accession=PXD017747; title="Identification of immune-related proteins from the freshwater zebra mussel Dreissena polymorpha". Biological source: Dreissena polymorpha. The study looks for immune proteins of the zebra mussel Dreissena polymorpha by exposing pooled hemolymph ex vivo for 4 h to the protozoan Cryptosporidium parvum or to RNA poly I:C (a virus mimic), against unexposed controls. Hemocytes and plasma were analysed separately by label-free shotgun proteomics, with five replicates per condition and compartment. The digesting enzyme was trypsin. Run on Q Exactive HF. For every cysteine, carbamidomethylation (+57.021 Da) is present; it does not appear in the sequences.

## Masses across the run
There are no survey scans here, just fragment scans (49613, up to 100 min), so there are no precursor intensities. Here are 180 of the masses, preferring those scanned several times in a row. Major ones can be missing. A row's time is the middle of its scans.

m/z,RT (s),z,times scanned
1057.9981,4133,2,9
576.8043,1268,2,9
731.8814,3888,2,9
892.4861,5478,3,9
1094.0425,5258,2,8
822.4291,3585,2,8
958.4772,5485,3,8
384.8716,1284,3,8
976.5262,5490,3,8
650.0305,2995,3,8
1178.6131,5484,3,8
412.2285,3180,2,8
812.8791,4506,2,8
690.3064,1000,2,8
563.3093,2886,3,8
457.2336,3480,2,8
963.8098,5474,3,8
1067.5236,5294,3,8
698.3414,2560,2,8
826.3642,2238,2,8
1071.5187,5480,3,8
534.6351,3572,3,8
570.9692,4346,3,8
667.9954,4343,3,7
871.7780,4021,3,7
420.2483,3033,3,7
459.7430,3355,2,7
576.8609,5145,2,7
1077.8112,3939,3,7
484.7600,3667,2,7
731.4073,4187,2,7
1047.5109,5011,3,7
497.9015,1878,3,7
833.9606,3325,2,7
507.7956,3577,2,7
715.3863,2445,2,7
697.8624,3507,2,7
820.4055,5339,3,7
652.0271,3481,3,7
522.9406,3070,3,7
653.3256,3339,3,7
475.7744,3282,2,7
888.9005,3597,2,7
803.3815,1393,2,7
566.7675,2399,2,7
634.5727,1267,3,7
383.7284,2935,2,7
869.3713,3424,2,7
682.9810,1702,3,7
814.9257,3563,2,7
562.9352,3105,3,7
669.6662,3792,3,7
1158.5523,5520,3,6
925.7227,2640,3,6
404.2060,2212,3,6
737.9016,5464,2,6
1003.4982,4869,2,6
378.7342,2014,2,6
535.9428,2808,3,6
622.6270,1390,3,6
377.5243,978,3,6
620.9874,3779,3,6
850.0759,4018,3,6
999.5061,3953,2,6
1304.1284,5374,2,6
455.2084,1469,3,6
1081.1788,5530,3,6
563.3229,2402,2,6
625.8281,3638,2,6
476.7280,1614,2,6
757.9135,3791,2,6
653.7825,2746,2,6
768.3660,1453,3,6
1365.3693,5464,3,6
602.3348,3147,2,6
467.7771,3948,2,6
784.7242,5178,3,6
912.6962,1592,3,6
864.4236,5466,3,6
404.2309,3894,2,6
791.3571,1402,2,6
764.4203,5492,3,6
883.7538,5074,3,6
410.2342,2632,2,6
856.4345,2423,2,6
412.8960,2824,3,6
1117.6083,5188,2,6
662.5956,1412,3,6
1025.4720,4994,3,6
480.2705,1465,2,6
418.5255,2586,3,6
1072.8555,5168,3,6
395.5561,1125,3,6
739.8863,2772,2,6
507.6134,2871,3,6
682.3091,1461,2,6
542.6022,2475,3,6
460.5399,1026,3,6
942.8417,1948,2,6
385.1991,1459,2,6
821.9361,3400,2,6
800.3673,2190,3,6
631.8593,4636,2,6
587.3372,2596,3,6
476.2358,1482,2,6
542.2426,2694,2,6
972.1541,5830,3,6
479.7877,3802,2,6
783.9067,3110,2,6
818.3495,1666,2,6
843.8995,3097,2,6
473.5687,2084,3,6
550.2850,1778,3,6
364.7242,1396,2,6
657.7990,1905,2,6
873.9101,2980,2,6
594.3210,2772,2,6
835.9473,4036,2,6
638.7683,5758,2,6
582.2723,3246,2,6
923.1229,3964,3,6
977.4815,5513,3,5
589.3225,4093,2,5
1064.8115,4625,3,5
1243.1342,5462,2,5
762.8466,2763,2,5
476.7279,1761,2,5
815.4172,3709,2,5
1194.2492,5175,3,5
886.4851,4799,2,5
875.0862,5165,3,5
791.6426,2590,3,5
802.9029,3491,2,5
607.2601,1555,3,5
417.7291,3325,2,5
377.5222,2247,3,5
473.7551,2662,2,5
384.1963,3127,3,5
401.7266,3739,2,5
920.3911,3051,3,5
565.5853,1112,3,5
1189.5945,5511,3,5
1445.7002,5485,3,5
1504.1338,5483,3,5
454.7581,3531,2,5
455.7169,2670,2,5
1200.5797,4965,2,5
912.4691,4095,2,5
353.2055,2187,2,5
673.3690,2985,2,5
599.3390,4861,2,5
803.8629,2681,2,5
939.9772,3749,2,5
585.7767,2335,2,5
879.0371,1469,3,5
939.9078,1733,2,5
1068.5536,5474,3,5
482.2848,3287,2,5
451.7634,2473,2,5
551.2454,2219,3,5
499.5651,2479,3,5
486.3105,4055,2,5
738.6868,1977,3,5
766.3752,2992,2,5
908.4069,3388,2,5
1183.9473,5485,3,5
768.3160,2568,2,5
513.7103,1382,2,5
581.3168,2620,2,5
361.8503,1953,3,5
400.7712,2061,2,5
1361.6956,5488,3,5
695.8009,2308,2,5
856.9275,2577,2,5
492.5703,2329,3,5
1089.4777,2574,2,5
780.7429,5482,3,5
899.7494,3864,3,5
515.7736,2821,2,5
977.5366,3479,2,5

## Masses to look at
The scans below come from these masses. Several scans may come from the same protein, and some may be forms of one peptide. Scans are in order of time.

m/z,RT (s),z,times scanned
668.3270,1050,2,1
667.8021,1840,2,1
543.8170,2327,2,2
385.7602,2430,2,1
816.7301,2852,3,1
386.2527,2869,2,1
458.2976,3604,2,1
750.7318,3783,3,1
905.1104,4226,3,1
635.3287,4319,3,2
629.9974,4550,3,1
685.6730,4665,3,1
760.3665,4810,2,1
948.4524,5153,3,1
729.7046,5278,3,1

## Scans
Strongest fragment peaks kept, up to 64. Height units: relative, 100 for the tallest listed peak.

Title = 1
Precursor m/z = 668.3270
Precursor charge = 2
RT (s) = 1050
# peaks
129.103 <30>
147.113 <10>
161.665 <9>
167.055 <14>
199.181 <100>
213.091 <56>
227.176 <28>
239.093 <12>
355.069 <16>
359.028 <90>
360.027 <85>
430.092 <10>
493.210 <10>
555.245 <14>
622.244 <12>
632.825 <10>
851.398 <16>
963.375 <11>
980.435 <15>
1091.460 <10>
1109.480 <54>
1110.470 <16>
Possible peptides:
#1 IIEETKECADK [0.99]
From: ABC transmembrane type-1 domain-containing protein (DPMN_022706, A0A9D4NKT4)
Peak assignments: {"y1-H2O": 129.103, "y1": 147.113, "a2": 199.181, "b2": 227.176, "y4": 493.210, "y9 2+": 555.245, "y5": 622.244, "y7": 851.398, "y8": 980.435, "y9-H2O": 1091.460, "y9": 1109.480}

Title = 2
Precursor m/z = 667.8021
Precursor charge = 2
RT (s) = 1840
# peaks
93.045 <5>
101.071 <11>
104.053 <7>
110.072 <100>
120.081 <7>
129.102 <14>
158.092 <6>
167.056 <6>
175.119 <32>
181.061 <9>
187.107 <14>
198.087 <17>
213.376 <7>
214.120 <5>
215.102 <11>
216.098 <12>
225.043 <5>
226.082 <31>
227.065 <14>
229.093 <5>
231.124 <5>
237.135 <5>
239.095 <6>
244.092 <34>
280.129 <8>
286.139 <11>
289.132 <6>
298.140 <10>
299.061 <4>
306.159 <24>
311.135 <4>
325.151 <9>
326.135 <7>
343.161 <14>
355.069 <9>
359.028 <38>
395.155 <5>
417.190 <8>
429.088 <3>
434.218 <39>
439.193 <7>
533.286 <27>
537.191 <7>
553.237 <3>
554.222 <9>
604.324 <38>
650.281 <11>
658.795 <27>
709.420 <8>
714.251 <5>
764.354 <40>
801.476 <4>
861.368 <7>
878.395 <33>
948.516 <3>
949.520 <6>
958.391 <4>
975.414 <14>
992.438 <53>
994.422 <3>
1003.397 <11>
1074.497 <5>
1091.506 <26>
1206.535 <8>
Possible peptides:
#1 QDVNNCAVQMR [0.99]
From: Fibrinogen C-terminal domain-containing protein (DPMN_129865, A0A9D4H1Y3)
Peak assignments: {"a1": 101.071, "immonium M": 104.053, "y1-NH3": 158.092, "y1": 175.119, "internal DV-CO": 187.107, "internal VN": 214.120, "internal DV": 215.102, "a2": 216.098, "b2-H2O": 226.082, "b2-NH3": 227.065, "internal NN": 229.093, "b2": 244.092, "y2-NH3": 289.132, "y2": 306.159, "b3-H2O": 325.151, "b3-NH3": 326.135, "b3": 343.161, "y3-NH3": 417.190, "y3": 434.218, "b4-H2O": 439.193, "y4": 533.286, "b5-H2O": 553.237, "b5-NH3": 554.222, "y5": 604.324, "p-H2O 2+": 658.795, "b6-NH3": 714.251, "y6": 764.354, "y7-NH3": 861.368, "y7": 878.395, "y8-NH3": 975.414, "y8": 992.438, "y9": 1091.506, "y10": 1206.535}

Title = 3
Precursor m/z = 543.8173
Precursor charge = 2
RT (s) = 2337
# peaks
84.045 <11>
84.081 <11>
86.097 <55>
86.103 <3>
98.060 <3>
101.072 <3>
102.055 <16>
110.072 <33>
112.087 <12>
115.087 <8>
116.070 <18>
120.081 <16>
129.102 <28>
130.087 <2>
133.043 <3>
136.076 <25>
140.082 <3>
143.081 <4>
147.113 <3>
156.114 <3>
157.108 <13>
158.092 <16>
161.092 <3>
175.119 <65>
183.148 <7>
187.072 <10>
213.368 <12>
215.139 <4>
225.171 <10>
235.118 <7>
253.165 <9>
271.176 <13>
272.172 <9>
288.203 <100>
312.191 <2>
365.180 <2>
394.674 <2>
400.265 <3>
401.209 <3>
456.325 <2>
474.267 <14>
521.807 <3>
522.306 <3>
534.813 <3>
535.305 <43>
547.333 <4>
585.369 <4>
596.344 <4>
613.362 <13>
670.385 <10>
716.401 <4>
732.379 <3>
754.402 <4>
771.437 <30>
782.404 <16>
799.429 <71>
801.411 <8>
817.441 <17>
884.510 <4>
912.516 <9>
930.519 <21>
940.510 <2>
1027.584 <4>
Possible peptides:
#1 [Carbamyl]-AKKEIGELR [0.75]
#2 AKK[Carbamyl]EIGELR [0.10]
The doubt is over which residue is modified.
From: Tetratricopeptide SHNi-TPR domain-containing protein (DPMN_192605, A0A9D3Y3S3)
Peak assignments (best match): {"immonium E-H2O": 84.045, "immonium K-NH3": 84.081, "immonium L/I": 86.097, "immonium E": 102.055, "immonium R-NH3": 112.087, "y1-H2O": 157.108, "y1-NH3": 158.092, "y1": 175.119, "internal GE": 187.072, "y2-NH3": 271.176, "y2": 288.203, "y4": 474.267, "p-H2O 2+": 534.813, "p-NH3 2+": 535.305, "a5": 585.369, "b5-NH3": 596.344, "b5": 613.362, "b6": 670.385, "y6": 716.401, "a7": 771.437, "b7-NH3": 782.404, "b7": 799.429, "b8": 912.516}

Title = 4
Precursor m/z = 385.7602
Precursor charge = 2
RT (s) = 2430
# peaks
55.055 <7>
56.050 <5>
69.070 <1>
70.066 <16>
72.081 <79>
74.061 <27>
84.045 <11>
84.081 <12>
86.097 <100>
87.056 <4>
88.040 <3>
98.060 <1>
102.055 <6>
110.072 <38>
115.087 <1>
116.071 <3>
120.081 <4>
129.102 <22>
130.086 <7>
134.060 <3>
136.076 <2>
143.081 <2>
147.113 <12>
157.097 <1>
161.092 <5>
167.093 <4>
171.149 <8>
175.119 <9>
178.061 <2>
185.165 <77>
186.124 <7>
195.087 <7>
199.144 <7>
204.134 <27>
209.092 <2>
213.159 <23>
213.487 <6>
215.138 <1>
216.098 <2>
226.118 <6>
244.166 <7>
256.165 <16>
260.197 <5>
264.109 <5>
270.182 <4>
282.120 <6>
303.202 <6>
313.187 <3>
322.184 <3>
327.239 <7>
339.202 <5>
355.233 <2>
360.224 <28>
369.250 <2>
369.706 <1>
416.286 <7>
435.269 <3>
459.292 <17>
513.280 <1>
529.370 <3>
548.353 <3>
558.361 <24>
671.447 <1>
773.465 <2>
Possible peptides:
#1 VIVVGVGK [0.99]
From: VWFA domain-containing protein (DPMN_105193, A0A9D4K1N8)
Peak assignments: {"immonium V": 72.081, "immonium K-NH3": 84.081, "immonium L/I": 86.097, "y1-H2O": 129.102, "y1-NH3": 130.086, "y1": 147.113, "internal VG": 157.097, "internal VV-CO": 171.149, "a2": 185.165, "y2-H2O": 186.124, "internal VV": 199.144, "y2": 204.134, "b2": 213.159, "internal VVG": 256.165, "y3": 303.202, "internal VGVG": 313.187, "internal VVGV": 355.233, "y4": 360.224, "internal IVVG": 369.250, "y5": 459.292, "y6": 558.361, "y7": 671.447}

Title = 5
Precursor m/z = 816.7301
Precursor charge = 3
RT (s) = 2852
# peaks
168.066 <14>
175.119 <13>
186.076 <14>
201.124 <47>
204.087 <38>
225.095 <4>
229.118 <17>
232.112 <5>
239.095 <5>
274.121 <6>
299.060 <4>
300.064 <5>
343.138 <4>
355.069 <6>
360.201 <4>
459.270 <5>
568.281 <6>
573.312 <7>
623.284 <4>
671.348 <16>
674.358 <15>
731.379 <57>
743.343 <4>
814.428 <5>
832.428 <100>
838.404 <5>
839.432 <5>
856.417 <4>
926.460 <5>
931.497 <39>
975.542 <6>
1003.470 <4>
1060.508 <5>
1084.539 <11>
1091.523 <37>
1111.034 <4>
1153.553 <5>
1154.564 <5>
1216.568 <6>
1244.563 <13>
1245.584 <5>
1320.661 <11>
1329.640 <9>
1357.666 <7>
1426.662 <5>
Possible peptides:
#1 DITGQRPASGTCLCVTGTNVNAR [0.99]
From: SH3b domain-containing protein (DPMN_181315, A0A9D4DC42)
Peak assignments: {"y1": 175.119, "a2": 201.124, "b2": 229.118, "internal CL": 274.121, "y3": 360.201, "y4": 459.270, "y5": 573.312, "b6": 671.348, "y6": 674.358, "y7": 731.379, "y8-H2O": 814.428, "y8": 832.428, "b8": 839.432, "b9": 926.460, "y9": 931.497, "b11": 1084.539, "y10": 1091.523, "a12": 1216.568, "b12": 1244.563, "b13": 1357.666}

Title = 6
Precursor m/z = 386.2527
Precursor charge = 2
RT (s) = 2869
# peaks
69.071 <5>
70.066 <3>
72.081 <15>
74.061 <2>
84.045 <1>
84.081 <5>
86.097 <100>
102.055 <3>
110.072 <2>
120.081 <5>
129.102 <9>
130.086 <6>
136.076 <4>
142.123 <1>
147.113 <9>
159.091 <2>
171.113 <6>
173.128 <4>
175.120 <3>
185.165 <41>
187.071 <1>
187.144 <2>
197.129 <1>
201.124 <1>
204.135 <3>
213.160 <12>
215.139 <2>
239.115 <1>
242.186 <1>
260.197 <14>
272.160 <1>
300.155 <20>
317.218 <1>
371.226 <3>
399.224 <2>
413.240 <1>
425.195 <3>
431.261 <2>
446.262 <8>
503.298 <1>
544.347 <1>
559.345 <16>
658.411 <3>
Possible peptides:
#1 LVIEIGK [0.50]
#2 IVADLIK [0.40]
Different peptides fit this precursor.
From: Uncharacterized protein (DPMN_147237, A0A9D4F7E8), if the peptide is right
Peak assignments (best match): {"immonium V": 72.081, "immonium E-H2O": 84.045, "immonium K-NH3": 84.081, "immonium L/I": 86.097, "immonium E": 102.055, "y1-H2O": 129.102, "y1-NH3": 130.086, "y1": 147.113, "internal IG": 171.113, "a2": 185.165, "y2": 204.135, "b2": 213.160, "internal EIG": 300.155, "y3": 317.218, "internal IEIG": 413.240, "y4": 446.262, "y5": 559.345, "y6": 658.411}

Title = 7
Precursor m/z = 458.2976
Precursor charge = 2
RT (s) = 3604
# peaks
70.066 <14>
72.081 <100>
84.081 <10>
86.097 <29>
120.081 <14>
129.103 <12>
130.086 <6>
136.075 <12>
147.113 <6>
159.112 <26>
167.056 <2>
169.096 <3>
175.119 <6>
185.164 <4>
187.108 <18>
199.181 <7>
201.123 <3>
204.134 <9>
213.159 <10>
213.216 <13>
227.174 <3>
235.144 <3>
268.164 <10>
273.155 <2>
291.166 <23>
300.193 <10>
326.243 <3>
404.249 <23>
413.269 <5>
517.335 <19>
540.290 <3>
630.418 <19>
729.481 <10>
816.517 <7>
Possible peptides:
#1 VSVLILSGK [0.99]
From: VWFA domain-containing protein (DPMN_105193, A0A9D4K1N8)
Peak assignments: {"immonium V": 72.081, "immonium K-NH3": 84.081, "immonium L/I": 86.097, "y1-H2O": 129.103, "y1-NH3": 130.086, "y1": 147.113, "a2": 159.112, "b2-H2O": 169.096, "internal VL-CO": 185.164, "b2": 187.108, "internal LI-CO": 199.181, "internal LS": 201.123, "y2": 204.134, "internal VL": 213.159, "internal LI": 227.174, "b3-H2O": 268.164, "y3-H2O": 273.155, "y3": 291.166, "internal SVL": 300.193, "internal VLI": 326.243, "y4": 404.249, "y5": 517.335, "y6": 630.418, "y7": 729.481, "y8": 816.517}

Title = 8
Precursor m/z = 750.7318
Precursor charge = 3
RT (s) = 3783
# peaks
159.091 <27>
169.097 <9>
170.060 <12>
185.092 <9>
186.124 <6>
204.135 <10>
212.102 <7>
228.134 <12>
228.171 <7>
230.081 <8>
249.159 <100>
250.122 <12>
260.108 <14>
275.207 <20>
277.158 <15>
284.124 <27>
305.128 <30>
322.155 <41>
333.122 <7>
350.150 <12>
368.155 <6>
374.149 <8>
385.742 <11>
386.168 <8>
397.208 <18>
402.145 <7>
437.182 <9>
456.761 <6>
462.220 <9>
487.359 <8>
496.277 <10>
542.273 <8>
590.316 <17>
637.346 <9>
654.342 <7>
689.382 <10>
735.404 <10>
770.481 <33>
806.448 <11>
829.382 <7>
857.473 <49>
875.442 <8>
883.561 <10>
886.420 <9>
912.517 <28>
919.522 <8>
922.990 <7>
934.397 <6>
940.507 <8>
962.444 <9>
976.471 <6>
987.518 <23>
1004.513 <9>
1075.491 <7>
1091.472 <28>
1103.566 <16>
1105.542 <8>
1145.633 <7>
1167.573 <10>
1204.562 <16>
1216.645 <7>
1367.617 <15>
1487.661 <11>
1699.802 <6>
Possible peptides:
#1 AALN[Deamidated]VMKEDKTELATAMTAIK [0.35]
#2 AALNVMKEDKTELATAMTAIK as its M+1 isotope [0.25]
The 1 Da shift has two readings: isotope or deamidation.
From: C1q domain-containing protein (DPMN_190379, A0A9D4IAC0), if the peptide is right
Peak assignments (best match): {"a3": 228.171, "b10-H2O 2+": 542.273, "y7": 735.404, "y8": 806.448, "y9": 919.522, "y17 2+": 940.507}

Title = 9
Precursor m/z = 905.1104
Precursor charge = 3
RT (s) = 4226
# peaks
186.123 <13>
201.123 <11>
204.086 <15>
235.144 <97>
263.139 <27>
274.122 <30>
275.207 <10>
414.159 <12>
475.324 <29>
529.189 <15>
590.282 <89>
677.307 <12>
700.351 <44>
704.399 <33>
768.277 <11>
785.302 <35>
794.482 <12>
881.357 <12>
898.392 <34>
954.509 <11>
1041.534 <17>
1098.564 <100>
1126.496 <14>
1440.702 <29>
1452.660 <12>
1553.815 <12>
Possible peptides:
#1 YVPSNDDQQLLDNIGSCGYVSLKK [0.90]
From: ABC transmembrane type-1 domain-containing protein (DPMN_022706, A0A9D4NKT4)
Peak assignments: {"internal SL": 201.123, "a2": 235.144, "b2": 263.139, "y2": 275.207, "internal PSND": 414.159, "y4": 475.324, "internal PSNDD": 529.189, "y7": 794.482, "y8": 954.509, "y9": 1041.534, "y10": 1098.564, "y13": 1440.702, "y14": 1553.815}

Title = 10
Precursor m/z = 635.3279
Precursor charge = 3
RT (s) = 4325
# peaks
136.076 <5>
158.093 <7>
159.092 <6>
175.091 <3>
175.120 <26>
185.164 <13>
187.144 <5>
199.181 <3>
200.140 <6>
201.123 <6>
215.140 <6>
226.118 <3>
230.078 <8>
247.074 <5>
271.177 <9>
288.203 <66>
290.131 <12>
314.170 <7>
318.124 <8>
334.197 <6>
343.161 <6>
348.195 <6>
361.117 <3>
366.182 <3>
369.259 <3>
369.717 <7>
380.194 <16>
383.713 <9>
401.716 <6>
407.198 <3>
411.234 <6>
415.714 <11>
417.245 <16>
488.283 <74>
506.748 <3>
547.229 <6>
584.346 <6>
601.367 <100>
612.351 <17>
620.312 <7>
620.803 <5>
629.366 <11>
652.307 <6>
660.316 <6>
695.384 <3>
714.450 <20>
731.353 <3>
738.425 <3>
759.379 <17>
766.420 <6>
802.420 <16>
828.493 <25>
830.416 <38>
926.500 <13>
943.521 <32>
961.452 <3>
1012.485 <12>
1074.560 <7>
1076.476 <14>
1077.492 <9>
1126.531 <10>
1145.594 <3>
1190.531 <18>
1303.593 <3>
Possible peptides:
#1 VLRNEM[Oxidation]AMDNLLAEIR [0.99]
From: C1q domain-containing protein (DPMN_190379, A0A9D4IAC0)
Peak assignments: {"y1-NH3": 158.093, "y1": 175.120, "a2": 185.164, "internal DN": 230.078, "internal MD": 247.074, "y2-NH3": 271.177, "y2": 288.203, "internal LAE": 314.170, "internal DNL": 343.161, "internal MDN": 361.117, "b3": 369.259, "b6 2+": 380.194, "b7-NH3 2+": 407.198, "b7 2+": 415.714, "y3": 417.245, "y4": 488.283, "internal RNEM[Oxidation]": 547.229, "y5-NH3": 584.346, "y5": 601.367, "b5": 612.351, "b11 2+": 652.307, "b6-CH4SO": 695.384, "y6": 714.450, "b6": 759.379, "b7-CH4SO": 766.420, "a7": 802.420, "y7": 828.493, "b7": 830.416, "y8-NH3": 926.500, "y8": 943.521, "b8": 961.452, "b9-CH4SO": 1012.485, "y9": 1074.560, "b9": 1076.476, "b10-CH4SO": 1126.531, "y10": 1145.594, "b10": 1190.531, "b11": 1303.593}

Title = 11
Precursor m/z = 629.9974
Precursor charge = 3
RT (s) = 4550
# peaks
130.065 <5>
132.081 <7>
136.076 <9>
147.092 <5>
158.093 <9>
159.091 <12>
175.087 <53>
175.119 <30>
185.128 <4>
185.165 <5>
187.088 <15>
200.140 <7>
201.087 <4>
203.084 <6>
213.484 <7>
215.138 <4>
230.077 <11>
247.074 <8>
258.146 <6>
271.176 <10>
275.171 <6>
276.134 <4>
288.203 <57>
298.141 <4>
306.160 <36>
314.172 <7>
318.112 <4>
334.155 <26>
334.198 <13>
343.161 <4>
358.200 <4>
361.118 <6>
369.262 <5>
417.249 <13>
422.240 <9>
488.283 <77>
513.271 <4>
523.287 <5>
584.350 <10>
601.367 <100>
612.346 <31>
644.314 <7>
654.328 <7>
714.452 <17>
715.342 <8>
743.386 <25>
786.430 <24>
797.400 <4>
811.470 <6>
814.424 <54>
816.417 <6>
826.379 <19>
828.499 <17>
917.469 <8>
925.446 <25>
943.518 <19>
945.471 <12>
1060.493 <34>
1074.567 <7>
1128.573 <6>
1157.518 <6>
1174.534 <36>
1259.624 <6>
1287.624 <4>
Relative to scan 10, this peptide measures about 15.99 Da lighter. Recurring here: scan 10's y2, y3, y4, y5, y6, y7, y8 and y9. Moved by the same mass: scan 10's b6 to 743.386, b7 to 814.424, b8 to 945.471, b9 to 1060.493, b10 to 1174.534.
Possible peptides:
#1 VLRNEMAMDNLLAEIR [0.99]
From: C1q domain-containing protein (DPMN_190379, A0A9D4IAC0)
Peak assignments: {"y1-NH3": 158.093, "y1": 175.119, "internal LA": 185.128, "a2": 185.165, "internal AE": 201.087, "internal MA": 203.084, "internal DN": 230.077, "internal MD": 247.074, "y2-NH3": 271.176, "y2": 288.203, "internal LAE": 314.172, "internal AMD": 318.112, "internal DNL": 343.161, "internal MDN": 361.118, "b3": 369.262, "y3": 417.249, "y4": 488.283, "a5": 584.350, "y5": 601.367, "b5": 612.346, "b11 2+": 644.314, "y6": 714.452, "b6": 743.386, "a7": 786.430, "b7-NH3": 797.400, "y7-NH3": 811.470, "b7": 814.424, "y7": 828.499, "a8": 917.469, "y8": 943.518, "b8": 945.471, "b9": 1060.493, "y9": 1074.567, "y10-NH3": 1128.573, "b10-NH3": 1157.518, "b10": 1174.534, "y11-NH3": 1259.624, "b11": 1287.624}

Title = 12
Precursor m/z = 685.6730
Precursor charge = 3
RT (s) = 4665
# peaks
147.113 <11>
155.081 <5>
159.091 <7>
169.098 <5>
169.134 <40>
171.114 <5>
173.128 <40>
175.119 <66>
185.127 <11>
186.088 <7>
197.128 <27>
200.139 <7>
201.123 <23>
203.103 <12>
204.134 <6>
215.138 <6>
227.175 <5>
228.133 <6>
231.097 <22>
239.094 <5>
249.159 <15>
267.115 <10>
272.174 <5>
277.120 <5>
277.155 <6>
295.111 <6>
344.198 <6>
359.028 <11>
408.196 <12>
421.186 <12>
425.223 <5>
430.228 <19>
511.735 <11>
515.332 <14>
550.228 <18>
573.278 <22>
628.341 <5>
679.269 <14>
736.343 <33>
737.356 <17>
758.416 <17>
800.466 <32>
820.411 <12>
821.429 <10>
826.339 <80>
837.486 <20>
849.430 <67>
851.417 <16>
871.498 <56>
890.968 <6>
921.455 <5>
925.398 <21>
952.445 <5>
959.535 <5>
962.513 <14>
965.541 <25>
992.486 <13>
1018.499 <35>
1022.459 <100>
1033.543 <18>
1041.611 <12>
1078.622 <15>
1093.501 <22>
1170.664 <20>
Possible peptides:
#1 KGQCVYLIAPVFEEMDR [0.99]
From: ABC transmembrane type-1 domain-containing protein (DPMN_022706, A0A9D4NKT4)
Peak assignments: {"b2-NH3": 169.098, "internal PV-CO": 169.134, "y1": 175.119, "internal IA": 185.127, "internal GQ": 186.088, "internal PV": 197.128, "internal LI": 227.175, "internal YL-CO": 249.159, "internal FE": 277.120, "internal YL": 277.155, "internal PVF": 344.198, "y3": 421.186, "b7 2+": 425.223, "y8 2+": 511.735, "y4": 550.228, "b5": 573.278, "y5": 679.269, "b6": 736.343, "a7": 821.429, "y6": 826.339, "b7": 849.430, "y7": 925.398, "b8": 962.513, "y8": 1022.459, "b9": 1033.543, "y9": 1093.501}

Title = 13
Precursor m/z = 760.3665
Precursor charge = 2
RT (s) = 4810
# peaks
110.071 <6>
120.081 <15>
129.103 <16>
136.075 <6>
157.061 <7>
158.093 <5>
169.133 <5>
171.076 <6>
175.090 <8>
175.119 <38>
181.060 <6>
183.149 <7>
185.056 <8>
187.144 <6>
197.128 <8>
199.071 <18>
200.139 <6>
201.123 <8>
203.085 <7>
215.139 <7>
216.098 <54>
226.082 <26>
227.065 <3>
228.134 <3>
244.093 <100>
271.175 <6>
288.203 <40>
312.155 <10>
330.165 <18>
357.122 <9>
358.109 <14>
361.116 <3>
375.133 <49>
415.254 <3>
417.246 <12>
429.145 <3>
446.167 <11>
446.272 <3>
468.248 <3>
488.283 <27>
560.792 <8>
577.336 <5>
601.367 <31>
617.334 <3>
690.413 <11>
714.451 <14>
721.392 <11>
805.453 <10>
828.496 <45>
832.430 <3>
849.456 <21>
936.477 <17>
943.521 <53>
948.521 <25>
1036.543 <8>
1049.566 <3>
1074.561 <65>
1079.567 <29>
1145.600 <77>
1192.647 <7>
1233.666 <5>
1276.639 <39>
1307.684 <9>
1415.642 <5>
Compared with scan 11, this peptide measures about 368.25 Da lighter. Recurring here: that scan's y2, y3, y4, y5, y6, y7, y8 and y9. Shifted by that mass: that scan's b5 to 244.093 (b2 here), b6 to 375.133 (b3 here), b7 to 446.167 (b4 here).
Possible peptides:
#1 NEMAMDNLLAEIR [0.99]
From: C1q domain-containing protein (DPMN_190379, A0A9D4IAC0)
Peak assignments: {"y1-NH3": 158.093, "internal MA-CO": 175.090, "y1": 175.119, "internal NL-CO": 200.139, "internal MA": 203.085, "a2": 216.098, "b2-H2O": 226.082, "b2-NH3": 227.065, "internal NL": 228.134, "b2": 244.093, "y2-NH3": 271.175, "y2": 288.203, "b3-H2O": 357.122, "b3-NH3": 358.109, "internal MDN": 361.116, "b3": 375.133, "y3": 417.246, "b4-NH3": 429.145, "b4": 446.167, "y4": 488.283, "y5": 601.367, "y6": 714.451, "y7": 828.496, "y8": 943.521, "y9": 1074.561, "y10": 1145.600, "y11": 1276.639}

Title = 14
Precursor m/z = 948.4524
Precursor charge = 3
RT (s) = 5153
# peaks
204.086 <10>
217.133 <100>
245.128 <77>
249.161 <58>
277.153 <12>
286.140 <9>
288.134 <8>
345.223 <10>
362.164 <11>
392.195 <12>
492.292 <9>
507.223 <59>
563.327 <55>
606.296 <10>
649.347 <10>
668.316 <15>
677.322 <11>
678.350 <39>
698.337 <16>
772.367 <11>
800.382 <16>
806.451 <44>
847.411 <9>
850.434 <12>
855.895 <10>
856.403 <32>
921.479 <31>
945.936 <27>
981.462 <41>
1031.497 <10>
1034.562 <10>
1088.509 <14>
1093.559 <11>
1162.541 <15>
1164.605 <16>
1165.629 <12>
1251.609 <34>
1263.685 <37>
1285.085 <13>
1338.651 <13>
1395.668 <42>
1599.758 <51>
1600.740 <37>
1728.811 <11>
Possible peptides:
#1 LYPFFDVAYQGFGSGCIDKDAFGLR [0.99]
From: Aspartate aminotransferase (DPMN_173417, A0A9D4E5F0)
Peak assignments: {"internal PF-CO": 217.133, "internal PF": 245.128, "a2": 249.161, "b2": 277.153, "internal DVA": 286.140, "y3": 345.223, "internal PFF": 392.195, "y4": 492.292, "internal PFFD": 507.223, "y5": 563.327, "y6": 678.350, "y13 2+": 698.337, "y15 2+": 800.382, "y7": 806.451, "y16-NH3 2+": 855.895, "y23 3+": 856.403, "y8": 921.479, "y17 2+": 945.936, "y18 2+": 981.462, "y9": 1034.562, "y20 2+": 1088.509, "y11": 1251.609, "y12": 1338.651, "y13": 1395.668, "y15": 1599.758}

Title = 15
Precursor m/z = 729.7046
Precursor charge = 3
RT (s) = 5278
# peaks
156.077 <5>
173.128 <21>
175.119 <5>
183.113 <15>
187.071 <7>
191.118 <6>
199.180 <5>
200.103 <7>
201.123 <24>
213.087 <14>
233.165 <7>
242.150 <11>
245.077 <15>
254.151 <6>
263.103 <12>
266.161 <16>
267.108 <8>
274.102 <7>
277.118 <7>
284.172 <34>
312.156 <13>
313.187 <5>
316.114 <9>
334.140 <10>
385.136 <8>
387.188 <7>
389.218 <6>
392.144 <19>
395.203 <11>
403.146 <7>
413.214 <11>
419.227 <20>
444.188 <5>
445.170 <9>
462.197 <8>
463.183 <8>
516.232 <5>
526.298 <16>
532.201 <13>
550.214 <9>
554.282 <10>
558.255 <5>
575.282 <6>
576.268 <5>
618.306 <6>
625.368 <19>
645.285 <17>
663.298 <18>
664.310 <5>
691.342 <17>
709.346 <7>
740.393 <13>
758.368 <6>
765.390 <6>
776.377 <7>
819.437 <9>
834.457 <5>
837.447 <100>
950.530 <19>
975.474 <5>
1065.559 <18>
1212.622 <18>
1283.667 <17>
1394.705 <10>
Possible peptides:
#1 LSADEFIQAFDIPDVLEHK [0.99]
From: Follistatin-related protein 5 (DPMN_024156, A0A9D4LNT8)
Peak assignments: {"a2": 173.128, "b2-H2O": 183.113, "internal AD": 187.071, "internal QA": 200.103, "b2": 201.123, "internal PD": 213.087, "internal IQ": 242.150, "internal DE": 245.077, "b3-H2O": 254.151, "internal FD": 263.103, "y2-H2O": 266.161, "internal EH": 267.108, "internal SAD": 274.102, "internal EF": 277.118, "y2": 284.172, "internal PDV": 312.156, "y5 2+": 313.187, "internal ADE": 316.114, "internal AFD": 334.140, "b4": 387.188, "internal FIQ": 389.218, "internal DEF": 392.144, "y3-H2O": 395.203, "internal SADE": 403.146, "y3": 413.214, "y7 2+": 419.227, "internal QAFD": 462.197, "internal ADEF": 463.183, "b5": 516.232, "y4": 526.298, "internal PDVLE": 554.282, "y5": 625.368, "b6-H2O": 645.285, "b6": 663.298, "internal PDVLEH": 691.342, "y6": 740.393, "b7-H2O": 758.368, "b7": 776.377, "y7-H2O": 819.437, "y7": 837.447, "y8": 950.530, "b9": 975.474, "y9": 1065.559, "y10": 1212.622, "y11": 1283.667, "y12-NH3": 1394.705}

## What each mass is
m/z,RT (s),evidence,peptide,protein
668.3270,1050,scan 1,IIEETKECADK,ABC transmembrane type-1 domain-containing protein (A0A9D4NKT4)
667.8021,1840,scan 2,QDVNNCAVQMR,Fibrinogen C-terminal domain-containing protein (A0A9D4H1Y3)
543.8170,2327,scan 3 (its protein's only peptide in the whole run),[Carbamyl]-AKKEIGELR (site uncertain),Tetratricopeptide SHNi-TPR domain-containing protein (A0A9D3Y3S3) (rests on one peptide)
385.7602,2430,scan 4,VIVVGVGK,VWFA domain-containing protein (A0A9D4K1N8)
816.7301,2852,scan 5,DITGQRPASGTCLCVTGTNVNAR,SH3b domain-containing protein (A0A9D4DC42)
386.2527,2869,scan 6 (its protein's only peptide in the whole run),LVIEIGK (only a guess),"Uncharacterized protein (A0A9D4F7E8), if the peptide is right (rests on one peptide)"
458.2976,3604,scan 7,VSVLILSGK,VWFA domain-containing protein (A0A9D4K1N8)
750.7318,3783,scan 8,AALN[Deamidated]VMKEDKTELATAMTAIK (only a guess),"C1q domain-containing protein (A0A9D4IAC0), if the peptide is right"
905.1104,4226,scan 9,YVPSNDDQQLLDNIGSCGYVSLKK,ABC transmembrane type-1 domain-containing protein (A0A9D4NKT4)
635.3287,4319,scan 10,VLRNEM[Oxidation]AMDNLLAEIR,C1q domain-containing protein (A0A9D4IAC0)
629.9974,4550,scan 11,VLRNEMAMDNLLAEIR,C1q domain-containing protein (A0A9D4IAC0)
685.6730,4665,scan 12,KGQCVYLIAPVFEEMDR,ABC transmembrane type-1 domain-containing protein (A0A9D4NKT4)
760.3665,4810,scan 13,NEMAMDNLLAEIR,C1q domain-containing protein (A0A9D4IAC0)
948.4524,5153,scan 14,LYPFFDVAYQGFGSGCIDKDAFGLR,Aspartate aminotransferase (A0A9D4E5F0)
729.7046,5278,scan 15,LSADEFIQAFDIPDVLEHK,Follistatin-related protein 5 (A0A9D4LNT8)

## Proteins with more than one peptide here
- Scans 1, 9 and 12: 3 peptides of ABC transmembrane type-1 domain-containing protein (DPMN_022706, A0A9D4NKT4). These scans cover residues 120-136, 352-362 and 382-405 of its 1374 residues.
- Scans 4 and 7: 2 peptides of VWFA domain-containing protein (DPMN_105193, A0A9D4K1N8). These scans cover residues 540-548 and 568-575 of its 624 residues.
- Scans 10, 11 and 13: 2 peptides of C1q domain-containing protein (DPMN_190379, A0A9D4IAC0). These scans cover residues 41-56 of its 289 residues. Scan 8 may belong here too.